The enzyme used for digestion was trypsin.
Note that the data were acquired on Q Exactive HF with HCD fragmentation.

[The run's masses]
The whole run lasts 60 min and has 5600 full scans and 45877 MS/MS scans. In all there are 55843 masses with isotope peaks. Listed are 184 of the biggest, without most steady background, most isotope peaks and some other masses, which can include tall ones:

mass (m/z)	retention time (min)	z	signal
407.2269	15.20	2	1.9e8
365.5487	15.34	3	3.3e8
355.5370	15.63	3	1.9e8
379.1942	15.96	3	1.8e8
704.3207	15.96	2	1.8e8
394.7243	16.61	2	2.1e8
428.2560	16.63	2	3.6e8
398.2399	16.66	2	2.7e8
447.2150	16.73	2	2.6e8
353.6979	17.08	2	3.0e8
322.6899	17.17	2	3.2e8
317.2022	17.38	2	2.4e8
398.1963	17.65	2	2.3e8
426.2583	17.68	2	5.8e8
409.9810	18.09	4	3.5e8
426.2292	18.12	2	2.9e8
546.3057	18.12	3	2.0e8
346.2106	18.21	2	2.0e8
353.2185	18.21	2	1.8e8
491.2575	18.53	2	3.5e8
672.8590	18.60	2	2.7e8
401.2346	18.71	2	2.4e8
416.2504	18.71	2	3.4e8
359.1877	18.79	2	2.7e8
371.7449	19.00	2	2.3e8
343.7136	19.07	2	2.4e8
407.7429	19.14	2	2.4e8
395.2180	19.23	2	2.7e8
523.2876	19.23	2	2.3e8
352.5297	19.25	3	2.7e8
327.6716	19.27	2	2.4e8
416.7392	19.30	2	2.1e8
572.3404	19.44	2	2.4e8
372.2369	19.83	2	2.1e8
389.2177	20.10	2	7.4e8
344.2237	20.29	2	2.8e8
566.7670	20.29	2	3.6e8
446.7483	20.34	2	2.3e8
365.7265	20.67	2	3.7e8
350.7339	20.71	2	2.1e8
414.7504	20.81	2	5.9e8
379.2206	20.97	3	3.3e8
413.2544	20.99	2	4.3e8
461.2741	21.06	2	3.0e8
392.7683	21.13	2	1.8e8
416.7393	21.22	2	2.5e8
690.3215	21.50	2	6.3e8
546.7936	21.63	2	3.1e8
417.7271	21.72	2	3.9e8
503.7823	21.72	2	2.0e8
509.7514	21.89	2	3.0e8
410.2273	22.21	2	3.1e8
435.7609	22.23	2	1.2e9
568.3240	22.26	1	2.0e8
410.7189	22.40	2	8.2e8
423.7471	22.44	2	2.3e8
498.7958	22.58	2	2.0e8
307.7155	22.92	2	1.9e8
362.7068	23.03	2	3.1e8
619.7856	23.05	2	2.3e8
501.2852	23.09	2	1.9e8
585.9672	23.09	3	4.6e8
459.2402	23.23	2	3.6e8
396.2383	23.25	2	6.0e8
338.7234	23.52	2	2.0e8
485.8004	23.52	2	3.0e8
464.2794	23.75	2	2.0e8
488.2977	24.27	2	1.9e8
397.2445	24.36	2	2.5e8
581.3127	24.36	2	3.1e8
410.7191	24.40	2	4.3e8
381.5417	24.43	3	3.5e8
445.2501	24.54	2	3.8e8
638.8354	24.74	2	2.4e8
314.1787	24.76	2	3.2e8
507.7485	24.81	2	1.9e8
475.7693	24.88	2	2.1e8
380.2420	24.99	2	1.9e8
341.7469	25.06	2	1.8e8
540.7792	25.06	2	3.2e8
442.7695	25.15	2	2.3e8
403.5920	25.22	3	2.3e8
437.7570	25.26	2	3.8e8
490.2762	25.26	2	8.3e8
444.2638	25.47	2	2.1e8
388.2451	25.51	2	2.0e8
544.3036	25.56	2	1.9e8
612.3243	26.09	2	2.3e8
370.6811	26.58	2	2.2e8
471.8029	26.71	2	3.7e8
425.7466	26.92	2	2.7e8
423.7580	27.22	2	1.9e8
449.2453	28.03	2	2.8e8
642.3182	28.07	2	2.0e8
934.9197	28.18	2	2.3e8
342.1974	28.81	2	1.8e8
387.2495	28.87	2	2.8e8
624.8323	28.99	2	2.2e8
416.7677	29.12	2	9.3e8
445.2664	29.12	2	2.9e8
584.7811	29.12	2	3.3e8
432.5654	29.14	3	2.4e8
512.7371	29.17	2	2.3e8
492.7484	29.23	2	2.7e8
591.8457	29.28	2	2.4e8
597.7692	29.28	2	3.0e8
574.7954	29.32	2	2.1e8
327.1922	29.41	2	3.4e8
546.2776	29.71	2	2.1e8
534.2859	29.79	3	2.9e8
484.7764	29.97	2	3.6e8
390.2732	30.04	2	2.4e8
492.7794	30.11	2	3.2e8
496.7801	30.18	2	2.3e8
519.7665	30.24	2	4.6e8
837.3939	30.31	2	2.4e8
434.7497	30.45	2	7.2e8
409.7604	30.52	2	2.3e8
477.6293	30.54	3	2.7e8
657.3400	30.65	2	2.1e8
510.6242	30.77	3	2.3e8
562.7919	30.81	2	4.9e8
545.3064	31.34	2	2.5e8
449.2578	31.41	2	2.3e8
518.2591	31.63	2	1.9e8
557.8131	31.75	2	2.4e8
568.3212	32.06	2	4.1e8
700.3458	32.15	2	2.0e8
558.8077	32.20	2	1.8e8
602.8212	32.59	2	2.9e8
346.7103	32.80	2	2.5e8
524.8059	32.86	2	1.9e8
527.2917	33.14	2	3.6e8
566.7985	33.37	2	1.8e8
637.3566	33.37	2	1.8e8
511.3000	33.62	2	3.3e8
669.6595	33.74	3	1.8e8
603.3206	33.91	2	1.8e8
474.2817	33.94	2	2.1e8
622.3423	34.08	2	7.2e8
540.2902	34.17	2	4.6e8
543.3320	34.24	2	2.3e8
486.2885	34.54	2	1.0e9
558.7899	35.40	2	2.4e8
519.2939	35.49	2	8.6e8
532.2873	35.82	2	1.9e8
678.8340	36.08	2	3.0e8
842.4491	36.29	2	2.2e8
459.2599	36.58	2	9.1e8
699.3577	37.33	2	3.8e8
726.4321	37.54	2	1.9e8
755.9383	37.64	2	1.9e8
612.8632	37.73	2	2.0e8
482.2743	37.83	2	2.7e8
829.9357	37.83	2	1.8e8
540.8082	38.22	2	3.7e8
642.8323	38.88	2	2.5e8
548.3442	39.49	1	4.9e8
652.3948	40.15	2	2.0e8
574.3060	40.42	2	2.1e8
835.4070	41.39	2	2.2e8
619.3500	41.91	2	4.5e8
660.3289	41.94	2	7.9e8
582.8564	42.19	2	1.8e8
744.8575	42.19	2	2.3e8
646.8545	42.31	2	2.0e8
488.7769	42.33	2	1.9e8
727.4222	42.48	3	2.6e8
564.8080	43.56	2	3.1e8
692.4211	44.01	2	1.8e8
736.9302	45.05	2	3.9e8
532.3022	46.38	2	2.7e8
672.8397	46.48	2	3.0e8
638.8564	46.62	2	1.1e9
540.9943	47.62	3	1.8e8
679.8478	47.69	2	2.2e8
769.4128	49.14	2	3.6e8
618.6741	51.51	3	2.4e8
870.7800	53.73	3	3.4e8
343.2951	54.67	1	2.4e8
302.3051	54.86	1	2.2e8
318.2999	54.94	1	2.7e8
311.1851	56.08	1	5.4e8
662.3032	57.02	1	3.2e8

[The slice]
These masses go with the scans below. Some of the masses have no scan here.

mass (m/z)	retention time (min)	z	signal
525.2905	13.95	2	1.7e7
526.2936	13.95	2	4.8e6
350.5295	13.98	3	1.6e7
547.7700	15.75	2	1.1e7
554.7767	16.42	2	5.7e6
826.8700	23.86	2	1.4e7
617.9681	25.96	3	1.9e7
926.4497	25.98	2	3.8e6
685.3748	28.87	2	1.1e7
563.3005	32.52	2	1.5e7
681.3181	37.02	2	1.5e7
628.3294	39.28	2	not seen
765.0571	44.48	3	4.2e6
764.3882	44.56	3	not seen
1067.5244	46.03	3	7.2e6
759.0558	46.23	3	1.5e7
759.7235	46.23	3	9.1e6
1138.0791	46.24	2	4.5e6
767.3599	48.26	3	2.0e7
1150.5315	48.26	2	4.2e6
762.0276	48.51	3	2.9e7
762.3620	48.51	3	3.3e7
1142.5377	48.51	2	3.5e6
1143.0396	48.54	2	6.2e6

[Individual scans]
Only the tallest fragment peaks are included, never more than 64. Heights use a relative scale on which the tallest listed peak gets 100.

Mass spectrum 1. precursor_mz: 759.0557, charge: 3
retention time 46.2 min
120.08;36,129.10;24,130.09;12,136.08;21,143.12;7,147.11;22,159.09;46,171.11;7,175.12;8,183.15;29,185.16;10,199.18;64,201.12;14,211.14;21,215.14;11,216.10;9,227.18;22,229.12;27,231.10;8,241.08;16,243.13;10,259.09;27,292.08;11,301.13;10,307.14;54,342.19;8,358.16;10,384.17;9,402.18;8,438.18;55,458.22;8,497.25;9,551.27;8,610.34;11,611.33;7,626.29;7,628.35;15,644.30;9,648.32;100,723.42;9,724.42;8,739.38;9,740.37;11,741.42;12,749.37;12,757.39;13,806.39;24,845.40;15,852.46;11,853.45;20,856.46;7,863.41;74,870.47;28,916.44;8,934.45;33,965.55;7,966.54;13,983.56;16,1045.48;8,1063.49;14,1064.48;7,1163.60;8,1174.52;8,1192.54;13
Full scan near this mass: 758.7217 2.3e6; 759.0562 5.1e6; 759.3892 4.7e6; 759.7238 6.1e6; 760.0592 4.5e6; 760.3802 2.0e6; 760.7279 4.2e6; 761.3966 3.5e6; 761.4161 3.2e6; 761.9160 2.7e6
Top candidate: LIWNTIEIVEEAGGTPIMC[Carbamidomethyl]K picked at isotope +1
Confidence: 0.99
Peak identities: 648.32 = y5 | 863.41 = y8 | 199.18 = a2 | 438.18 = y3 | 307.14 = y2 | 159.09 = immonium W | 934.45 = y9 | 183.15 = int. PI-CO | 870.47 = b7 | 259.09 = int. EE | 229.12 = int. VE | 806.39 = y7 | 129.10 = y1-H2O | 147.11 = y1 | 227.18 = b2 | 211.14 = int. PI | 853.45 = b7-NH3 | 983.56 = b8 | 241.08 = int. EE-H2O | 845.40 = y8-H2O | 628.35 = b5 | 201.12 = int. VE-CO | 1063.49 = y10 | 1192.54 = y11 | 966.54 = b8-NH3 | 130.09 = y1-NH3 | 749.37 = y6 | 852.46 = b7-H2O | 215.14 = int. TI | 610.34 = b5-H2O | 292.08 = int. MC[Carbamidomethyl] | 358.16 = int. VEE | 243.13 = int. IE | 301.13 = int. WN | 723.42 = b6-H2O | 216.10 = int. NT | 384.17 = int. WNT-H2O | 1045.48 = y10-H2O | 402.18 = int. WNT | 1174.52 = y11-H2O | 458.22 = int. NTIE | 551.27 = y4 | 916.44 = y9-H2O | 231.10 = int. EE-CO | 965.55 = b8-H2O

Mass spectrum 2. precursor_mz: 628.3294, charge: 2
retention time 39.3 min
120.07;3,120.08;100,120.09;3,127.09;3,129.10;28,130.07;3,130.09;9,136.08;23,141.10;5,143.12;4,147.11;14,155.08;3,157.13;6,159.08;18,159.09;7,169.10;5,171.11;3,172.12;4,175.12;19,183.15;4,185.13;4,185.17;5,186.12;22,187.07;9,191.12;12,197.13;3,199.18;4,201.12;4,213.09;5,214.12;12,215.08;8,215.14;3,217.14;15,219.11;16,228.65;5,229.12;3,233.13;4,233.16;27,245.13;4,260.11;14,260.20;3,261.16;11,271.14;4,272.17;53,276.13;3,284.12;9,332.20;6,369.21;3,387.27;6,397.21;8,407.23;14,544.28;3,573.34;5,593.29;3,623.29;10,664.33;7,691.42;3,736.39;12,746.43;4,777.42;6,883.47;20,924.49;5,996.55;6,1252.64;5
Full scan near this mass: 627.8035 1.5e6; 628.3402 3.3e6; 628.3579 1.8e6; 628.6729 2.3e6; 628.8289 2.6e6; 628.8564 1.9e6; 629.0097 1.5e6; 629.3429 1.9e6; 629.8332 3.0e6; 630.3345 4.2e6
Top candidate: GAMIFYADLVR
Confidence: 0.99
Peak identities: 120.08 = immonium F | 136.08 = immonium Y | 883.47 = y7 | 175.12 = y1 | 260.11 = b3 | 736.39 = y6 | 387.27 = y3 | 996.55 = y8 | 573.34 = y5

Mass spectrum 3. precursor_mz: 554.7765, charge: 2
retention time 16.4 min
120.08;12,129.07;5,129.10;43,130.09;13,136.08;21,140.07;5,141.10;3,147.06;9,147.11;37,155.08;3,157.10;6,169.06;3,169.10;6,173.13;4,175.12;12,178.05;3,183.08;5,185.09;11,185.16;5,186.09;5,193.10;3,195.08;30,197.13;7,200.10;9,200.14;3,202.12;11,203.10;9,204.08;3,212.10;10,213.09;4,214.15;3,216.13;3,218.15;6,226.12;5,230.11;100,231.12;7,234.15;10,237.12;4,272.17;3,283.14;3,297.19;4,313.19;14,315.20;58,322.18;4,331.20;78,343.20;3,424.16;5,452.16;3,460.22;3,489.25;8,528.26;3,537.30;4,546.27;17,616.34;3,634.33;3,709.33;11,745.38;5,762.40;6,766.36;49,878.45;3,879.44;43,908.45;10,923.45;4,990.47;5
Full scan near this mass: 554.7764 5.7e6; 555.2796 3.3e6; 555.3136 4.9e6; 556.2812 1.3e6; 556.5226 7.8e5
Top candidate: TQIGYGC[Propionamide]PAK
Confidence: 0.75
Peak identities: 230.11 = b2 | 315.20 = y3 | 766.36 = y7 | 879.44 = y8 | 129.10 = y1-H2O | 147.11 = y1 | 136.08 = immonium Y | 546.27 = y5 | 130.09 = y1-NH3 | 709.33 = y6 | 202.12 = a2 | 212.10 = b2-H2O | 489.25 = y4 | 231.12 = b2 13C | 218.15 = y2 | 169.10 = int. PA | 990.47 = y9-NH3 | 297.19 = y3-H2O | 213.09 = b2-NH3 | 452.16 = int. GYGC[Propionamide] | 200.14 = y2-H2O | 343.20 = b3 | 141.10 = int. PA-CO

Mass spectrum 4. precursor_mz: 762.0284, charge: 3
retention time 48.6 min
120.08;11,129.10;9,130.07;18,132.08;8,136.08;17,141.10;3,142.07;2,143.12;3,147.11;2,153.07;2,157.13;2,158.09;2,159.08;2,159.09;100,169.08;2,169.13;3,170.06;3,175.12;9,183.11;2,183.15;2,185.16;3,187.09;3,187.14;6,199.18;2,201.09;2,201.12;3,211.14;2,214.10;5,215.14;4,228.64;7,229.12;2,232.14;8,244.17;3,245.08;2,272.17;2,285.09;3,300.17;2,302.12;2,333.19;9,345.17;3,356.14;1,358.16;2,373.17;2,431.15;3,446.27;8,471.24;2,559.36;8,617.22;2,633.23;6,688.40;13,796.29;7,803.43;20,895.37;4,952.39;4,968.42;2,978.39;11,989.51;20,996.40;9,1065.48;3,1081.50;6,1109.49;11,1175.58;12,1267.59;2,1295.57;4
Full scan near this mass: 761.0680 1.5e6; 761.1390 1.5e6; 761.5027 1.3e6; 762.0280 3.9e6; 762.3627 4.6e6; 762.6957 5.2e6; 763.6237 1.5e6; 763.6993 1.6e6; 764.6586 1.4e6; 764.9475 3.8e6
Top candidate: MDRDDYVTIWWDEILTGR
Confidence: 0.99
Peak identities: 159.09 = immonium W | 989.51 = y8 | 803.43 = y7 | 136.08 = immonium Y | 688.40 = y6 | 1175.58 = y9 | 1109.49 = b9 | 978.39 = b8-H2O | 333.19 = y3 | 996.40 = b8 | 175.12 = y1 | 559.36 = y5 | 446.27 = y4 | 232.14 = y2 | 796.29 = b6 | 187.14 = int. TI-CO | 1081.50 = a9 | 633.23 = b5 | 1295.57 = b10 | 895.37 = b7 | 215.14 = int. TI | 345.17 = int. WW-CO | 201.12 = int. VT | 431.15 = int. WDE | 159.08 = int. TG | 302.12 = int. WD | 373.17 = int. WW | 183.11 = int. VT-H2O | 245.08 = int. DE | 358.16 = int. DEI | 968.42 = a8 | 158.09 = y1-NH3 | 300.17 = int. IW | 471.24 = int. DEIL | 272.17 = int. IW-CO

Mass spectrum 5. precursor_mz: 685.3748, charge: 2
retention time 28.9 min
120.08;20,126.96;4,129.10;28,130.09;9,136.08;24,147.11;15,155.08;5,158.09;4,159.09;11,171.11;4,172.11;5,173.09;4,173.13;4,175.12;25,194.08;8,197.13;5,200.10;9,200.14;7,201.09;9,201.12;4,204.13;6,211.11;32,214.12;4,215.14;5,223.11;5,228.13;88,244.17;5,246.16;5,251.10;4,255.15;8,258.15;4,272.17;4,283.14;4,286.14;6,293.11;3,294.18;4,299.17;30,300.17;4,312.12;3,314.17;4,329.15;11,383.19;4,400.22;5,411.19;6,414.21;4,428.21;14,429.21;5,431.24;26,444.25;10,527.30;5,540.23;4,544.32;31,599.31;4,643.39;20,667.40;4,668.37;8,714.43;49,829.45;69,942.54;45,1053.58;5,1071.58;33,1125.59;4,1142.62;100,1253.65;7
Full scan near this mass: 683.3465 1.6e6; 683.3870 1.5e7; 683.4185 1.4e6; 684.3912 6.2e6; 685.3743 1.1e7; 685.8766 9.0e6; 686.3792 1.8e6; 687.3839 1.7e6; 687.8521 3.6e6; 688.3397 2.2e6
Top candidate: VQAEIDAVIGQAR
Confidence: 0.99
Peak identities: 1142.62 = y11 | 228.13 = b2 | 829.45 = y8 | 714.43 = y7 | 942.54 = y9 | 1071.58 = y10 | 211.11 = b2-NH3 | 544.32 = y5 | 299.17 = b3 | 431.24 = y4 | 175.12 = y1 | 643.39 = y6 | 428.21 = b4 | 329.15 = int. QAE | 200.10 = int. QA | 201.09 = int. AE | 200.14 = a2 | 1253.65 = y12-NH3 | 411.19 = b4-NH3 | 286.14 = int. DAV | 246.16 = y2 | 527.30 = y5-NH3 | 172.11 = int. QA-CO | 158.09 = y1-NH3 | 314.17 = int. AEI | 173.09 = int. AE-CO | 171.11 = int. AV | 1125.59 = y11-NH3 | 414.21 = y4-NH3

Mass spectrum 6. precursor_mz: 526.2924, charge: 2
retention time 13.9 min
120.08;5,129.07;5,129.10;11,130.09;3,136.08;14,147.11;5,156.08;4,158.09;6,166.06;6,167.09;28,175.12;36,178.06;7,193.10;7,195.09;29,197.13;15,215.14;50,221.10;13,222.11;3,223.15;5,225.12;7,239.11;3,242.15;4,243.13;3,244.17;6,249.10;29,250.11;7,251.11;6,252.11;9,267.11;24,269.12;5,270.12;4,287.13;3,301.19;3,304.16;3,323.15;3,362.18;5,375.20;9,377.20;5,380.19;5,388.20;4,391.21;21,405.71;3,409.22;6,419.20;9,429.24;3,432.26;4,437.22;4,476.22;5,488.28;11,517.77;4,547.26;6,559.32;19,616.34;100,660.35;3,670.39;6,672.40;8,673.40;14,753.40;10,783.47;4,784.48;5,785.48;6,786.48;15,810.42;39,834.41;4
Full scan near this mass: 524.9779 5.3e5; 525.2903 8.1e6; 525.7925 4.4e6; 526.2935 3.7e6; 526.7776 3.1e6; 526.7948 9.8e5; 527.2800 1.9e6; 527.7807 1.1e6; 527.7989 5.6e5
Top candidate: EHILQAGGPK picked at isotope +2
Confidence: 0.80
Peak identities: 249.10 = b2-H2O | 267.11 = b2 | 129.10 = y1-H2O | 375.20 = b7^2 | 785.48 = y8 13C2 | 244.17 = y2 | 670.39 = y7 | 380.19 = b3 | 362.18 = b3-H2O | 784.48 = y8 13C | 147.11 = y1 | 783.47 = y8 | 130.09 = y1-NH3 | 429.24 = y5 | 239.11 = a2 | 301.19 = y3

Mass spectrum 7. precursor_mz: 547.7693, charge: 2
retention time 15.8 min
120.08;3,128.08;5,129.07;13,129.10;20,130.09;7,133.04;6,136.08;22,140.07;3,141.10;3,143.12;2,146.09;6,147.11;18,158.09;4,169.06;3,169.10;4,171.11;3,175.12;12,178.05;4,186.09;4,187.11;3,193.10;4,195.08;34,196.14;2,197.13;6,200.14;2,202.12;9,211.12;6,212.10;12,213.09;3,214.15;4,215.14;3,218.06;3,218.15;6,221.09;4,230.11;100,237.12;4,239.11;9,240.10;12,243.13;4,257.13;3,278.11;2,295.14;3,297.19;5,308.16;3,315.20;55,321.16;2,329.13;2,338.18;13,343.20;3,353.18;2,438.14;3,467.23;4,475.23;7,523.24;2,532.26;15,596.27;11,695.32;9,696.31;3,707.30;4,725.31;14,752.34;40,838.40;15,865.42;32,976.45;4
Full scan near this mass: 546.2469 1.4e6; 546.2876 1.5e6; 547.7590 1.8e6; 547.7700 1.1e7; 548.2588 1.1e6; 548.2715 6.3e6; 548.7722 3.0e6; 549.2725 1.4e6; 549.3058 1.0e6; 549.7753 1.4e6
Top candidate: TQIGYGC[Carbamidomethyl]PAK
Confidence: 0.99
Peak identities: 230.11 = b2 | 315.20 = y3 | 752.34 = y7 | 865.42 = y8 | 136.08 = immonium Y | 129.10 = y1-H2O | 147.11 = y1 | 532.26 = y5 | 212.10 = b2-H2O | 202.12 = a2 | 695.32 = y6 | 130.09 = y1-NH3 | 475.23 = y4 | 218.15 = y2 | 133.04 = immonium C(cam) | 297.19 = y3-H2O | 169.10 = int. PA | 193.10 = int. GY-CO | 976.45 = y9-NH3 | 221.09 = int. GY | 438.14 = int. GYGC[Carbamidomethyl] | 213.09 = b2-NH3 | 343.20 = b3 | 171.11 = int. IG | 218.06 = int. GC[Carbamidomethyl] | 141.10 = int. PA-CO | 143.12 = int. IG-CO | 329.13 = int. C[Carbamidomethyl]PA | 200.14 = y2-H2O | 278.11 = int. GYG
Apparently also in the isolation window: QQLEEEYR/2 at m/z 547.76, with 175.12 = y1 | 257.13 = b2 | 338.18 = y2 | 467.23 = y3 | 596.27 = y4 | 725.31 = y5 | 838.40 = y6

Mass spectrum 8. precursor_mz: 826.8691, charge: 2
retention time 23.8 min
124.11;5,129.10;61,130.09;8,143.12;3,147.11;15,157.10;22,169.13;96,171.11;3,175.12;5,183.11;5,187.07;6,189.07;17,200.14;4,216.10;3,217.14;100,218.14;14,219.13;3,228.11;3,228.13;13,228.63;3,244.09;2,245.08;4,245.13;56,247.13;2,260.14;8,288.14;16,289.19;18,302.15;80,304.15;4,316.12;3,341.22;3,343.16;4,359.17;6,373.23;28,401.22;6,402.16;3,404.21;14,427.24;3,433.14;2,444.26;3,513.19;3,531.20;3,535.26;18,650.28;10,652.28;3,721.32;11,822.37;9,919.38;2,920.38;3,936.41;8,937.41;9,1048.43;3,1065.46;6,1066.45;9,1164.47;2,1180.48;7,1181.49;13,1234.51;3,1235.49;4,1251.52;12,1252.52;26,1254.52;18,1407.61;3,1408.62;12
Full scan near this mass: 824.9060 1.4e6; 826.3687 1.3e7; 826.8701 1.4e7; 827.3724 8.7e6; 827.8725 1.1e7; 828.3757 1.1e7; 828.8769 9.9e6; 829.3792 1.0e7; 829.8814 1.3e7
Top candidate: IMGVADENTADMDAAK picked at isotope +1
Confidence: 0.99
Peak identities: 217.14 = a2 | 302.15 = b3 | 129.10 = y1-H2O | 245.13 = b2 | 373.23 = a4 | 1252.52 = y12 13C | 157.10 = int. GV | 535.26 = y5 | 289.19 = y3 | 189.07 = int. MG | 288.14 = int. MGV | 147.11 = y1 | 404.21 = y4 | 1181.49 = y11 13C | 228.13 = int. GVA | 1408.62 = y14 13C | 1251.52 = y12 | 721.32 = y7 | 650.28 = y6 | 937.41 = y9 13C | 822.37 = y8 | 936.41 = y9 | 130.09 = y1-NH3 | 1180.48 = y11 | 359.17 = int. MGVA | 401.22 = b4 | 1065.46 = y10 | 187.07 = int. AD | 200.14 = y2-H2O | 343.16 = int. GVAD | 245.08 = int. DE | 1048.43 = y10-NH3 | 143.12 = int. VA-CO | 1407.61 = y14 | 316.12 = int. ADE | 216.10 = int. NT | 920.38 = y9-NH3 13C | 171.11 = int. VA | 402.16 = int. NTAD | 433.14 = int. ADMD | 244.09 = int. EN | 919.38 = y9-NH3

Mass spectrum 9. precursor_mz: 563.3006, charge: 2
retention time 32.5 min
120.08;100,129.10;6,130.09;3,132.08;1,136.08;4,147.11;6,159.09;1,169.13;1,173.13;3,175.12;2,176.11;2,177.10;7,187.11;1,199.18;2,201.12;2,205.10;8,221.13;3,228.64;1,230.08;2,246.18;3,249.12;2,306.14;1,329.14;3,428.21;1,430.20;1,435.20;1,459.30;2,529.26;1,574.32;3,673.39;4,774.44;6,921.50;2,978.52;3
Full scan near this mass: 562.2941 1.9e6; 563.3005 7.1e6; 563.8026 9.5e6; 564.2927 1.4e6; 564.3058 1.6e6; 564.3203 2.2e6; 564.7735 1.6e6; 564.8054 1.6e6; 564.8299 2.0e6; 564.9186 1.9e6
Top candidate: FGFTVDNVVK
Confidence: 0.99
Peak identities: 120.08 = immonium F | 205.10 = b2 | 177.10 = a2 | 147.11 = y1 | 774.44 = y7 | 129.10 = y1-H2O | 673.39 = y6 | 130.09 = y1-NH3 | 978.52 = y9 | 574.32 = y5 | 173.13 = int. TV-CO | 329.14 = int. VDN | 221.13 = int. FT-CO | 246.18 = y2 | 459.30 = y4 | 230.08 = int. DN | 249.12 = int. FT | 201.12 = int. TV | 921.50 = y8 | 428.21 = int. VDNV | 430.20 = int. TVDN | 306.14 = int. GFT | 435.20 = b4-H2O

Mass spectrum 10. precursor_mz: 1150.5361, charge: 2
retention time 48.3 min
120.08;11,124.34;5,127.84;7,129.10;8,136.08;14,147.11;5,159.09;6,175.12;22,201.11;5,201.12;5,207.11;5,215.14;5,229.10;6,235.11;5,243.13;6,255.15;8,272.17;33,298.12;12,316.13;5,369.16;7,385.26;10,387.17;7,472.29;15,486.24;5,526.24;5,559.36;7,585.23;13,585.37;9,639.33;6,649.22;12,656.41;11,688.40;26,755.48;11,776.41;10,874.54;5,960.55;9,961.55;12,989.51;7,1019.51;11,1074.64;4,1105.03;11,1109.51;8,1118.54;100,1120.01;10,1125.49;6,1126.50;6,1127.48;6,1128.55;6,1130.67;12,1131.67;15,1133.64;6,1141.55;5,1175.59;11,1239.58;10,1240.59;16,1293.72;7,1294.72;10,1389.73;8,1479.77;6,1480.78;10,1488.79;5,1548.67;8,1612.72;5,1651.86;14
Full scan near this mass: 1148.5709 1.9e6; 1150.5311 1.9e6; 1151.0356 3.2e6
Against scan 4, the neutral mass is about 15.99 Da heavier. Shared peaks include scan 4's y1, y5, y6, y8 and y9. Shifted by that mass: scan 4's b5 to 649.22, b9 to 1125.49.
Top candidate: M[Oxidation]DRDDYVTIWWDEILTGR
Confidence: 0.99
Peak identities: 1118.54 = parent-CH4SO^2 | 688.40 = y6 | 175.12 = y1 | 1651.86 = y13 | 136.08 = immonium Y | 585.23 = b5-CH4SO | 649.22 = b5 | 1175.59 = y9 | 1019.51 = y16^2 | 1548.67 = b12-CH4SO | 1389.73 = y11 | 989.51 = y8 | 559.36 = y5 | 159.09 = immonium W | 1126.50 = b9 13C | 1125.49 = b9 | 1488.79 = y12

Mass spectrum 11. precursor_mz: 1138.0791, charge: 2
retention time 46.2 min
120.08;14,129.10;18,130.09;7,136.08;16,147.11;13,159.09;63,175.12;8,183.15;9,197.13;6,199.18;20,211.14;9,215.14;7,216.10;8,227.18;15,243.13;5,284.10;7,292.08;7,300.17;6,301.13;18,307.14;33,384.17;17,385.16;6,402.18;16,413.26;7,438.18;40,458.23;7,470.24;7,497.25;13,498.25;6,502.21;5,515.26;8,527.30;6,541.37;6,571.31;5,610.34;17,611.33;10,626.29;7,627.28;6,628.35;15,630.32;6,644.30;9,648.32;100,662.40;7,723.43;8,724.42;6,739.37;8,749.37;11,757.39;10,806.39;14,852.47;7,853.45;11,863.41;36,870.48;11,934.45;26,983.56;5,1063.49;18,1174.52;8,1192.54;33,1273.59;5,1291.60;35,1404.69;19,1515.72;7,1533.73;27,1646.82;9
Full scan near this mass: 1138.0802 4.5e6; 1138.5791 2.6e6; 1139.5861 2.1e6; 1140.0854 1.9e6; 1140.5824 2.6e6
Top candidate: LIWNTIEIVEEAGGTPIMC[Carbamidomethyl]K picked at isotope +1
Confidence: 0.99
Peak identities: 648.32 = y5 | 159.09 = immonium W | 438.18 = y3 | 863.41 = y8 | 1291.60 = y12 | 307.14 = y2 | 1192.54 = y11 | 1533.73 = y14 | 934.45 = y9 | 199.18 = a2 | 1404.69 = y13 | 129.10 = y1-H2O | 301.13 = int. WN | 1063.49 = y10 | 384.17 = int. WNT-H2O | 610.34 = b5-H2O | 402.18 = int. WNT | 628.35 = b5 | 227.18 = b2 | 806.39 = y7 | 147.11 = y1 | 749.37 = y6 | 853.45 = b7-NH3 | 870.48 = b7 | 211.14 = int. PI | 183.15 = int. PI-CO | 1646.82 = y15 | 1174.52 = y11-H2O | 216.10 = int. NT | 515.26 = int. IWNT | 458.23 = int. NTIE | 292.08 = int. MC[Carbamidomethyl] | 852.47 = b7-H2O | 1515.72 = y14-H2O | 130.09 = y1-NH3 | 413.26 = b3 | 215.14 = int. TI | 527.30 = b4 | 197.13 = int. TI-H2O | 300.17 = int. IW | 983.56 = b8 | 243.13 = int. IE | 502.21 = int. PIMC[Carbamidomethyl] | 1273.59 = y12-H2O

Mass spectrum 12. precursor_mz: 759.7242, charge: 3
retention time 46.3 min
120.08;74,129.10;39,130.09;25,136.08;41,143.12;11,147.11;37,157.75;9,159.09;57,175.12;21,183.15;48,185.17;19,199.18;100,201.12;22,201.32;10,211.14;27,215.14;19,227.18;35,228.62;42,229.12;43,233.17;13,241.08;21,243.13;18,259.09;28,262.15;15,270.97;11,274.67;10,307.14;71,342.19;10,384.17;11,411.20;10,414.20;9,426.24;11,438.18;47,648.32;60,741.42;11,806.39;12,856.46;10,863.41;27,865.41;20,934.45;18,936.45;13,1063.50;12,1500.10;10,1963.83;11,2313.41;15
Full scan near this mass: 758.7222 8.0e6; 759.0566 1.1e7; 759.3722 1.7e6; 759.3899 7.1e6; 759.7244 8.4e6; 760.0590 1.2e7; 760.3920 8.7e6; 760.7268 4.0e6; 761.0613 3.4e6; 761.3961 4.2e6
Top candidate: LIWNTIEIVEEAGGTPIMC[Carbamidomethyl]K picked at isotope +3
Confidence: 0.98
Peak identities: 199.18 = a2 | 307.14 = y2 | 648.32 = y5 | 159.09 = immonium W | 183.15 = int. PI-CO | 438.18 = y3 | 229.12 = int. VE | 129.10 = y1-H2O | 147.11 = y1 | 227.18 = b2 | 259.09 = int. EE | 863.41 = y8 | 211.14 = int. PI | 130.09 = y1-NH3 | 201.12 = int. VE-CO | 241.08 = int. EE-H2O | 215.14 = int. TI | 243.13 = int. IE | 934.45 = y9 | 806.39 = y7 | 1063.50 = y10

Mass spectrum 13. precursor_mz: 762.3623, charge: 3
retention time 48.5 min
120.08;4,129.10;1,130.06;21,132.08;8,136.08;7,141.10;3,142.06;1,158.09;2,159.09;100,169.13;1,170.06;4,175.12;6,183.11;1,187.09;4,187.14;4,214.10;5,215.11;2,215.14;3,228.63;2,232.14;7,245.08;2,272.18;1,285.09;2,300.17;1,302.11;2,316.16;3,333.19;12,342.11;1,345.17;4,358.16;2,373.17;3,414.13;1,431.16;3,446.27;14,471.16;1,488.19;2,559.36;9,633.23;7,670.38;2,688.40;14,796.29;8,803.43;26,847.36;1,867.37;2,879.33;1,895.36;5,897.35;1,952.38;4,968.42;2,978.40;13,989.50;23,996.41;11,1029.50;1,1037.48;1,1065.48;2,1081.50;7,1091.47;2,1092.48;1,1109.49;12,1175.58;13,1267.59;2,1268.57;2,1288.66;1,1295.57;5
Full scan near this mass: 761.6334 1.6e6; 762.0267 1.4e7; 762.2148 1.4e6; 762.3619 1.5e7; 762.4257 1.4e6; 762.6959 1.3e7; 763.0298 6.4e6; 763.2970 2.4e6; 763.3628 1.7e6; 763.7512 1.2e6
Top candidate: MDRDDYVTIWWDEILTGR picked at isotope +1
Confidence: 0.99
Peak identities: 159.09 = immonium W | 803.43 = y7 | 989.50 = y8 | 688.40 = y6 | 446.27 = y4 | 1175.58 = y9 | 978.40 = b8-H2O | 333.19 = y3 | 1109.49 = b9 | 996.41 = b8 | 559.36 = y5 | 796.29 = b6 | 136.08 = immonium Y | 232.14 = y2 | 1081.50 = a9 | 633.23 = b5 | 175.12 = y1 | 895.36 = b7 | 1295.57 = b10 | 187.14 = int. TI-CO | 345.17 = int. WW-CO | 431.16 = int. WDE | 215.14 = int. TI | 373.17 = int. WW | 316.16 = y3-NH3 | 867.37 = a7 | 488.19 = int. WWD | 302.11 = int. WD | 245.08 = int. DE | 158.09 = y1-NH3 | 968.42 = a8 | 670.38 = y6-H2O | 358.16 = int. DEI | 215.11 = y2-NH3 | 1288.66 = y10 | 300.17 = int. IW | 272.18 = int. IW-CO

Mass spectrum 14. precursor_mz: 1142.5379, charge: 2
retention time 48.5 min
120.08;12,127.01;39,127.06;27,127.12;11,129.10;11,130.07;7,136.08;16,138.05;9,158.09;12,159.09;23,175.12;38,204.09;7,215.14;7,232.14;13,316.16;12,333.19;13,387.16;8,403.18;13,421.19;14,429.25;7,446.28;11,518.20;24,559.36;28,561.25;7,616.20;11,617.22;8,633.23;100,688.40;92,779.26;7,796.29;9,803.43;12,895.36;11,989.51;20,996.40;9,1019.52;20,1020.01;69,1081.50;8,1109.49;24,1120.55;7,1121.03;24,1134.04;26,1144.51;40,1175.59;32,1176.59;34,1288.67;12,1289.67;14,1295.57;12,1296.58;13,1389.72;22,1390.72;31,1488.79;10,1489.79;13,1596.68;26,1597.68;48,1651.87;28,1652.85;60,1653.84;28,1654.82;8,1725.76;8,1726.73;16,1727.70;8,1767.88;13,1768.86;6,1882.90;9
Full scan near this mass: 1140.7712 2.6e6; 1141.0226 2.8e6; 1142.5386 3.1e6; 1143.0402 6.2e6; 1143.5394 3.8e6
The same neutral mass as scan 4, at another charge and at about the same time. Recurring here: that scan's y2, y3, y4, y5, y6, y7, y8 and y9.
Top candidate: MDRDDYVTIWWDEILTGR
Confidence: 0.99
Peak identities: 633.23 = b5 | 688.40 = y6 | 1597.68 = b12 13C | 175.12 = y1 | 1176.59 = y9 13C | 1175.59 = y9 | 1390.72 = y11 13C | 559.36 = y5 | 1596.68 = b12 | 1134.04 = parent-NH3^2 | 1109.49 = b9 | 518.20 = b4 | 159.09 = immonium W | 1389.72 = y11 | 989.51 = y8 | 1019.52 = y16^2 | 136.08 = immonium Y | 1289.67 = y10 13C | 1489.79 = y12 13C | 1296.58 = b10 13C | 333.19 = y3 | 403.18 = b3 | 232.14 = y2 | 1295.57 = b10 | 316.16 = y3-NH3 | 803.43 = y7 | 1288.67 = y10 | 158.09 = y1-NH3 | 895.36 = b7 | 446.28 = y4 | 616.20 = b5-NH3 | 1488.79 = y12 | 996.40 = b8 | 796.29 = b6 | 387.16 = int. DRD | 1081.50 = a9 | 779.26 = b6-NH3 | 215.14 = int. TI | 429.25 = y4-NH3

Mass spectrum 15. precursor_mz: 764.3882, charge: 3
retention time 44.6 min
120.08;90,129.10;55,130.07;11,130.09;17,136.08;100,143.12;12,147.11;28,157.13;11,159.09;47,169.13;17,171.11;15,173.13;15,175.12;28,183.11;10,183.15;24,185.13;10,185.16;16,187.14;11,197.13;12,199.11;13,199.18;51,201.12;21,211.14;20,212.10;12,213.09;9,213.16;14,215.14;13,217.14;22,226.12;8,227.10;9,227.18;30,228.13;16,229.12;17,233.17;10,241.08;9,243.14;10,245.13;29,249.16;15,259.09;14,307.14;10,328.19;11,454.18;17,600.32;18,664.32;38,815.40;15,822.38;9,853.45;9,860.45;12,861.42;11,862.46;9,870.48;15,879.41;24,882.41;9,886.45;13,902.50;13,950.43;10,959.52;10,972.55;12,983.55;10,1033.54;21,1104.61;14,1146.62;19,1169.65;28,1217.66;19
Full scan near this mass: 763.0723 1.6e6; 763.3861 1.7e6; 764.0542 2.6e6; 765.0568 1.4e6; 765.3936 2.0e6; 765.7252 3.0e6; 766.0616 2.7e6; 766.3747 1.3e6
Top candidate: LIWNTIEIVEEAGGTPIM[Oxidation]C[Carbamidomethyl]K picked at isotope +1
Confidence: 0.99
Peak identities: 129.10 = y1-H2O | 199.18 = a2 | 159.09 = immonium W | 664.32 = y5 | 227.18 = b2 | 147.11 = y1 | 879.41 = y8 | 600.32 = y5-CH4SO | 130.09 = y1-NH3 | 454.18 = y3 | 815.40 = y8-CH4SO | 870.48 = b7 | 886.45 = y9-CH4SO | 950.43 = y9 | 983.55 = b8 | 307.14 = y2 | 853.45 = b7-NH3 | 822.38 = y7

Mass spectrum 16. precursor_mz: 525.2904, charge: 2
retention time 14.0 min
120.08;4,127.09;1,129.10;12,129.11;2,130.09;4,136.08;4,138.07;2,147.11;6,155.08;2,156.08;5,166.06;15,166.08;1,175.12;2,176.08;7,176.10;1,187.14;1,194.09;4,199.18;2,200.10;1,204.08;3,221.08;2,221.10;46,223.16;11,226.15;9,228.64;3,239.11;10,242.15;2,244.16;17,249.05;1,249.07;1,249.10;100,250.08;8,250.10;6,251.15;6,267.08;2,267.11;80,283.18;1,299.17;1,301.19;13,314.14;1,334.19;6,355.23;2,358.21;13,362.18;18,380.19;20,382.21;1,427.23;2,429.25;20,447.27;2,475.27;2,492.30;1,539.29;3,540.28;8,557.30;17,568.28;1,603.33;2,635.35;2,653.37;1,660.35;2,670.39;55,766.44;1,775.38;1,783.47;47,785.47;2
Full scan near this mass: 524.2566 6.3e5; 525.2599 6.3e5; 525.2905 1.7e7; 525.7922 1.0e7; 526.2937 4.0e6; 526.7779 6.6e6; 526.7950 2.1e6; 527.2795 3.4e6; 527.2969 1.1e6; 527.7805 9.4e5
Top candidate: EHILQAGGPK
Confidence: 0.99
Peak identities: 249.10 = b2-H2O | 267.11 = b2 | 670.39 = y7 | 783.47 = y8 | 380.19 = b3 | 429.25 = y5 | 362.18 = b3-H2O | 557.30 = y6 | 244.16 = y2 | 358.21 = y4 | 301.19 = y3 | 129.10 = y1-H2O | 223.16 = int. HI-CO | 239.11 = a2 | 226.15 = y2-H2O | 540.28 = y6-NH3 | 251.15 = int. HI | 147.11 = y1 | 130.09 = y1-NH3 | 242.15 = int. LQ | 475.27 = b4-H2O | 155.08 = int. GP | 355.23 = int. ILQ | 314.14 = int. QAGG | 492.30 = int. HILQ | 127.09 = int. GP-CO | 283.18 = y3-H2O | 200.10 = int. QA | 766.44 = y8-NH3

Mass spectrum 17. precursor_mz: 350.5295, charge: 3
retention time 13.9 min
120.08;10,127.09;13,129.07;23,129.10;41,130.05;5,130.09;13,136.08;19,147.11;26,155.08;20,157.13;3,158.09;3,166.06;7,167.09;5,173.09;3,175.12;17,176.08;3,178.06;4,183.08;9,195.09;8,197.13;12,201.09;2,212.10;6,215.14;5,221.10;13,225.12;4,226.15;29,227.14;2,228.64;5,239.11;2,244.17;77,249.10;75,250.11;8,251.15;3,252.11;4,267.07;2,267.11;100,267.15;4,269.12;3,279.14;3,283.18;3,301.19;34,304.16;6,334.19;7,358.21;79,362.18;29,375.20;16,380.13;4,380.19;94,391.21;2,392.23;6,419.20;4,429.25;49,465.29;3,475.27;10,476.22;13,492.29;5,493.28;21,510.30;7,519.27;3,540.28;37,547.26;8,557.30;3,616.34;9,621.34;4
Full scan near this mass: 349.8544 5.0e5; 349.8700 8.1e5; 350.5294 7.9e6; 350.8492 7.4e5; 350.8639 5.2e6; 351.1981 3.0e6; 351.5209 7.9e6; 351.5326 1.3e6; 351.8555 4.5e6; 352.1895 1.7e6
The same neutral mass as scan 16, at another charge and at about the same time. The peaks in common include that scan's b2, b3, y1, y2, y3, y4, y5 and y6.
Top candidate: EHILQAGGPK
Confidence: 0.99
Peak identities: 267.11 = b2 | 380.19 = b3 | 358.21 = y4 | 244.17 = y2 | 249.10 = b2-H2O | 429.25 = y5 | 129.10 = y1-H2O | 540.28 = y6-NH3 | 301.19 = y3 | 362.18 = b3-H2O | 226.15 = y2-H2O | 147.11 = y1 | 129.07 = int. AG | 493.28 = b4 | 155.08 = int. GP | 375.20 = b7^2 | 130.09 = y1-NH3 | 127.09 = int. GP-CO | 475.27 = b4-H2O | 212.10 = int. GGP | 492.29 = int. HILQ | 621.34 = b5 | 465.29 = a4 | 283.18 = y3-H2O | 557.30 = y6 | 251.15 = int. HI | 239.11 = a2 | 227.14 = y2-NH3

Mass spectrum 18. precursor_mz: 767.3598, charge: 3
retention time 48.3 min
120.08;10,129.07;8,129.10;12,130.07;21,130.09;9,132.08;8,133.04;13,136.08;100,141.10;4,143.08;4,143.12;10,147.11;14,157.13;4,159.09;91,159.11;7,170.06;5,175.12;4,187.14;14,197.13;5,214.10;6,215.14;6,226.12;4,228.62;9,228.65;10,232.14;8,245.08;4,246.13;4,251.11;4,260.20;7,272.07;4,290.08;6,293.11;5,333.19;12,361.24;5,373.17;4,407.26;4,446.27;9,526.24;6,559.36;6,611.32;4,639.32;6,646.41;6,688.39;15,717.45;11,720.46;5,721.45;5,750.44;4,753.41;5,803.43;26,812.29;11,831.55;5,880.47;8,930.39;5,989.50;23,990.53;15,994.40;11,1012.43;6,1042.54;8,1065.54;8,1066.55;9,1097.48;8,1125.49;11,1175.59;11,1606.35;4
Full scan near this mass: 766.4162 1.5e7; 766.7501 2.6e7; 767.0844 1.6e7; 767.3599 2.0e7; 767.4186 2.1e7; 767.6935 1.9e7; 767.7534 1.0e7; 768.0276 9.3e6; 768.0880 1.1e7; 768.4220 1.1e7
The same neutral mass as scan 10, in a different charge state and at about the same time. Recurring here: scan 10's b9, y1, y5, y6, y8 and y9.
Top candidate: M[Oxidation]DRDDYVTIWWDEILTGR
Confidence: 0.99
Peak identities: 136.08 = immonium Y | 159.09 = immonium W | 803.43 = y7 | 989.50 = y8 | 688.39 = y6 | 187.14 = int. TI-CO | 333.19 = y3 | 1125.49 = b9 | 1175.59 = y9 | 994.40 = b8-H2O | 812.29 = b6 | 446.27 = y4 | 232.14 = y2 | 215.14 = int. TI | 559.36 = y5 | 197.13 = int. TI-H2O | 175.12 = y1 | 245.08 = int. DE

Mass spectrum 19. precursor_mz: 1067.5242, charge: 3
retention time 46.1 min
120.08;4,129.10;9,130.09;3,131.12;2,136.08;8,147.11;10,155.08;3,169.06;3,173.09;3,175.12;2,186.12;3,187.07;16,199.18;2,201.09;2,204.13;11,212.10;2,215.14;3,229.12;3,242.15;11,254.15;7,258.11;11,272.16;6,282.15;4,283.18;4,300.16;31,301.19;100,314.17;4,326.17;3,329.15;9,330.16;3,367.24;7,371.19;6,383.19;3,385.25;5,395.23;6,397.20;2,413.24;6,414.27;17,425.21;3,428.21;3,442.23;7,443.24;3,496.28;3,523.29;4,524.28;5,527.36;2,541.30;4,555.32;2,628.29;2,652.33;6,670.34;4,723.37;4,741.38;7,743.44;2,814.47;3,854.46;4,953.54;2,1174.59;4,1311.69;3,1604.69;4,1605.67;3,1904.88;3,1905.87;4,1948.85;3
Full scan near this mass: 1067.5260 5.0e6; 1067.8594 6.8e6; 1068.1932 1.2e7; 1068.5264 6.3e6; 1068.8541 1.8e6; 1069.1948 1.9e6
Top candidate: EGIIQEALVETIGC[Carbamidomethyl]SGMTHSAAMASEILPGK
Confidence: 0.90
Peak identities: 301.19 = y3 | 300.16 = b3 | 414.27 = y4 | 187.07 = b2 | 204.13 = y2 | 242.15 = int. IQ | 258.11 = int. QE | 147.11 = y1 | 329.15 = int. QEA | 129.10 = y1-H2O | 741.38 = b7 | 442.23 = int. IQEA | 652.33 = b6-H2O | 413.24 = b4 | 395.23 = b4-H2O | 371.19 = int. IQE | 272.16 = a3 | 524.28 = b5-NH3 | 385.25 = a4 | 282.15 = b3-H2O | 854.46 = b8 | 670.34 = b6 | 541.30 = b5 | 283.18 = y3-H2O | 723.37 = b7-H2O | 1905.87 = y19 13C | 523.29 = b5-H2O | 314.17 = int. EAL | 169.06 = b2-H2O | 229.12 = int. VE | 155.08 = int. PG | 130.09 = y1-NH3 | 1311.69 = y13 | 1904.88 = y19 | 186.12 = y2-H2O | 814.47 = y8 | 215.14 = int. TI | 173.09 = int. EA-CO | 743.44 = y7 | 953.54 = b9 | 527.36 = y5 | 201.09 = int. EA

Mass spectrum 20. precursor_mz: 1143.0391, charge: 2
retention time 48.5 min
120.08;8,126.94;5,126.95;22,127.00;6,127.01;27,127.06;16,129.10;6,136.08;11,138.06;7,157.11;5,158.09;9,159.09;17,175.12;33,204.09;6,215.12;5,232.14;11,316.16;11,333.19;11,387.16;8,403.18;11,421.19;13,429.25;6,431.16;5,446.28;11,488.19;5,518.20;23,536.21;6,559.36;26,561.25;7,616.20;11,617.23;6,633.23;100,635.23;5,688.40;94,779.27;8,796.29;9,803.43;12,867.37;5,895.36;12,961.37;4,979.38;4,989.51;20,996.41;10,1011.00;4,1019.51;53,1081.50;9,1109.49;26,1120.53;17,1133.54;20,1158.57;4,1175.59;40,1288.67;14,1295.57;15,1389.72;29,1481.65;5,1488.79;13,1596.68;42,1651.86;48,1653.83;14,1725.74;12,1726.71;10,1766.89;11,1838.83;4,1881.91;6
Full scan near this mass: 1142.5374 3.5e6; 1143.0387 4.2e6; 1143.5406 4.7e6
Top candidate: MDRDDYVTIWWDEILTGR picked at isotope +1
Confidence: 0.99
Peak identities: 633.23 = b5 | 688.40 = y6 | 1019.51 = y16^2 | 1651.86 = y13 | 1596.68 = b12 | 1175.59 = y9 | 175.12 = y1 | 1389.72 = y11 | 1109.49 = b9 | 559.36 = y5 | 518.20 = b4 | 1133.54 = parent-H2O^2 | 989.51 = y8 | 159.09 = immonium W | 1295.57 = b10 | 1288.67 = y10 | 1488.79 = y12 | 803.43 = y7 | 1725.74 = b13 | 895.36 = b7 | 316.16 = y3-NH3 | 446.28 = y4 | 403.18 = b3 | 136.08 = immonium Y | 616.20 = b5-NH3 | 232.14 = y2 | 333.19 = y3 | 1766.89 = y14 | 996.41 = b8 | 796.29 = b6 | 1081.50 = a9 | 158.09 = y1-NH3 | 387.16 = int. DRD | 779.27 = b6-NH3 | 1881.91 = y15 | 429.25 = y4-NH3 | 215.12 = y2-NH3 | 1481.65 = b11 | 431.16 = int. WDE | 157.11 = y1-H2O | 867.37 = a7 | 488.19 = int. WWD | 1011.00 = y16-NH3^2 | 1158.57 = y9-NH3 | 979.38 = b8-NH3

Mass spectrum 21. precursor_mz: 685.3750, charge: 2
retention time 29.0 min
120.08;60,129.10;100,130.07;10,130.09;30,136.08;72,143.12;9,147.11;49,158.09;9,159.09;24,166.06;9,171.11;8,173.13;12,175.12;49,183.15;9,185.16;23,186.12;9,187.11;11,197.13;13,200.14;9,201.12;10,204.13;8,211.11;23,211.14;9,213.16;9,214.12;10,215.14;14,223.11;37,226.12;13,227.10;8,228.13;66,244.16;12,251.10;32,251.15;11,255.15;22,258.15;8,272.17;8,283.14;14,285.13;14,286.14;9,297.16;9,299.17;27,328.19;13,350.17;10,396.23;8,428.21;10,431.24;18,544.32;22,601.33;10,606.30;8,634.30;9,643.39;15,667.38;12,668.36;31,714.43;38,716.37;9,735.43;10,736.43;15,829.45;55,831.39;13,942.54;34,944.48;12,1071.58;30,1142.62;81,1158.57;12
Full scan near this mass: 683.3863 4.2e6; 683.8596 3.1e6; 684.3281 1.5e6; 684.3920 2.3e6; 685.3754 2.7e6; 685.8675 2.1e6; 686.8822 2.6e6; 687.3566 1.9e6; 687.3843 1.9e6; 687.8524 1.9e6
Same precursor as scan 5 and at about the same time. Shared peaks include that scan's y4, y5, y6, y7, y8, y9, y10 and y11.
Top candidate: VQAEIDAVIGQAR
Confidence: 0.99
Peak identities: 1142.62 = y11 | 228.13 = b2 | 829.45 = y8 | 175.12 = y1 | 714.43 = y7 | 942.54 = y9 | 1071.58 = y10 | 299.17 = b3 | 211.11 = b2-NH3 | 544.32 = y5 | 431.24 = y4 | 643.39 = y6 | 428.21 = b4 | 200.14 = a2 | 286.14 = int. DAV | 158.09 = y1-NH3

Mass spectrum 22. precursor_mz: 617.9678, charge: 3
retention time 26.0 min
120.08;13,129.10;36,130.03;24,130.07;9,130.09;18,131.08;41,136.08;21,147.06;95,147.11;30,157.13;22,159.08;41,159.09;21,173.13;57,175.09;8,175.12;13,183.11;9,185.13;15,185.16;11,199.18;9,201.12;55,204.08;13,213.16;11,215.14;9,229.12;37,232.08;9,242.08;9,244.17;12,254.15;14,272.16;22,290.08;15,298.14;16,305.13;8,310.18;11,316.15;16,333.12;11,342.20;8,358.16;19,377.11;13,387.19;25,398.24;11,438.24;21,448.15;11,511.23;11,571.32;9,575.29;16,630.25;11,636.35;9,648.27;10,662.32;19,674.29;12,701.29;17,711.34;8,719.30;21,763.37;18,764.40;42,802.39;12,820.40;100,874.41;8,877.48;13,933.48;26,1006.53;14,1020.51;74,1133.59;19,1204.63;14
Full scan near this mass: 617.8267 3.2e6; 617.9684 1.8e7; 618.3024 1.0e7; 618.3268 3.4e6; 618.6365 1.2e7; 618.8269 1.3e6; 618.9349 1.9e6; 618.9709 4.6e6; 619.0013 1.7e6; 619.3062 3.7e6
Top candidate: TGC[Propionamide]DSLAISIGTSHGAYK
Confidence: 0.90
Peak identities: 820.40 = y8 | 1020.51 = y10 | 173.13 = int. SL-CO | 201.12 = int. SL | 131.08 = a2 | 159.08 = b2 | 129.10 = y1-H2O | 147.11 = y1 | 933.48 = y9 | 387.19 = int. DSLA | 157.13 = int. LA-CO | 272.16 = int. SLA | 136.08 = immonium Y | 719.30 = b7 | 438.24 = y4 | 1133.59 = y11 | 662.32 = y6 | 130.09 = y1-NH3 | 763.37 = y7 | 701.29 = b7-H2O | 298.14 = int. DSL-H2O | 575.29 = y5 | 316.15 = int. DSL | 290.08 = int. C[Propionamide]D | 185.13 = int. LA | 254.15 = int. SLA-H2O | 1204.63 = y12 | 377.11 = int. C[Propionamide]DS | 204.08 = int. GC[Propionamide]-CO | 802.39 = y8-H2O | 333.12 = b3 | 310.18 = y2 | 630.25 = b6-H2O | 448.15 = b4 | 648.27 = b6 | 183.11 = int. SL-H2O | 232.08 = int. GC[Propionamide] | 305.13 = a3

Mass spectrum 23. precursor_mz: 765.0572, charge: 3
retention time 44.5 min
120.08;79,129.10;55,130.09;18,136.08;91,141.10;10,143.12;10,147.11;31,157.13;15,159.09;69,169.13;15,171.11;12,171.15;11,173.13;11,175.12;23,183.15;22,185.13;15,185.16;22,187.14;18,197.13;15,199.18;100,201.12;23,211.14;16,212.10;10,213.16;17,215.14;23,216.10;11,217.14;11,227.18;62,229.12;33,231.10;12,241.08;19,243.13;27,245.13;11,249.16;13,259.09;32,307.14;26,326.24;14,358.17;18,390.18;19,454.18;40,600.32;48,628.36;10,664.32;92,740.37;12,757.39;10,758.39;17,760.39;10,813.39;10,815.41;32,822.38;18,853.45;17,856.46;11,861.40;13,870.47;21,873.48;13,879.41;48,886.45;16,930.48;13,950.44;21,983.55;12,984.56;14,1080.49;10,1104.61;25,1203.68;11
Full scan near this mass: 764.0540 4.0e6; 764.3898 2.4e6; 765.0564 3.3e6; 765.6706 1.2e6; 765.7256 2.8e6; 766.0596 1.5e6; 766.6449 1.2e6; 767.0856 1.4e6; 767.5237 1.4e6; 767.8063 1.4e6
Top candidate: LIWNTIEIVEEAGGTPIM[Oxidation]C[Carbamidomethyl]K picked at isotope +3
Confidence: 0.98
Peak identities: 199.18 = a2 | 664.32 = y5 | 159.09 = immonium W | 227.18 = b2 | 129.10 = y1-H2O | 600.32 = y5-CH4SO | 879.41 = y8 | 454.18 = y3 | 815.41 = y8-CH4SO | 147.11 = y1 | 307.14 = y2 | 950.44 = y9 | 870.47 = b7 | 390.18 = y3-CH4SO | 822.38 = y7 | 130.09 = y1-NH3 | 758.39 = y7-CH4SO | 886.45 = y9-CH4SO | 984.56 = b8 13C | 861.40 = y8-H2O | 983.55 = b8 | 216.10 = int. GGT

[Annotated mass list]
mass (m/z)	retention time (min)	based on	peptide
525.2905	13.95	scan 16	EHILQAGGPK
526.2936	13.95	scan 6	EHILQAGGPK picked at isotope +2 (uncertain)
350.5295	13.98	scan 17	EHILQAGGPK
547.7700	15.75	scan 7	TQIGYGC[Carbamidomethyl]PAK
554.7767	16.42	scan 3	TQIGYGC[Propionamide]PAK (uncertain)
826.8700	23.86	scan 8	IMGVADENTADMDAAK picked at isotope +1
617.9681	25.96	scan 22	TGC[Propionamide]DSLAISIGTSHGAYK
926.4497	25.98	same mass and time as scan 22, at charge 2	TGC[Propionamide]DSLAISIGTSHGAYK
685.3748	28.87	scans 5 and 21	VQAEIDAVIGQAR
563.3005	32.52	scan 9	FGFTVDNVVK
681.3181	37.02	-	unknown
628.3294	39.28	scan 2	GAMIFYADLVR
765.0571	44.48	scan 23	LIWNTIEIVEEAGGTPIM[Oxidation]C[Carbamidomethyl]K picked at isotope +3
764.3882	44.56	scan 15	LIWNTIEIVEEAGGTPIM[Oxidation]C[Carbamidomethyl]K picked at isotope +1
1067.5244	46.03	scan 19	EGIIQEALVETIGC[Carbamidomethyl]SGMTHSAAMASEILPGK
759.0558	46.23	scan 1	LIWNTIEIVEEAGGTPIMC[Carbamidomethyl]K picked at isotope +1
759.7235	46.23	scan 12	LIWNTIEIVEEAGGTPIMC[Carbamidomethyl]K picked at isotope +3
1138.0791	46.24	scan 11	LIWNTIEIVEEAGGTPIMC[Carbamidomethyl]K picked at isotope +1
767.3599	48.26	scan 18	M[Oxidation]DRDDYVTIWWDEILTGR
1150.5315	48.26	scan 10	M[Oxidation]DRDDYVTIWWDEILTGR
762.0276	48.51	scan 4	MDRDDYVTIWWDEILTGR
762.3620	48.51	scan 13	MDRDDYVTIWWDEILTGR picked at isotope +1
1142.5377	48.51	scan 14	MDRDDYVTIWWDEILTGR
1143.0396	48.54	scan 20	MDRDDYVTIWWDEILTGR picked at isotope +1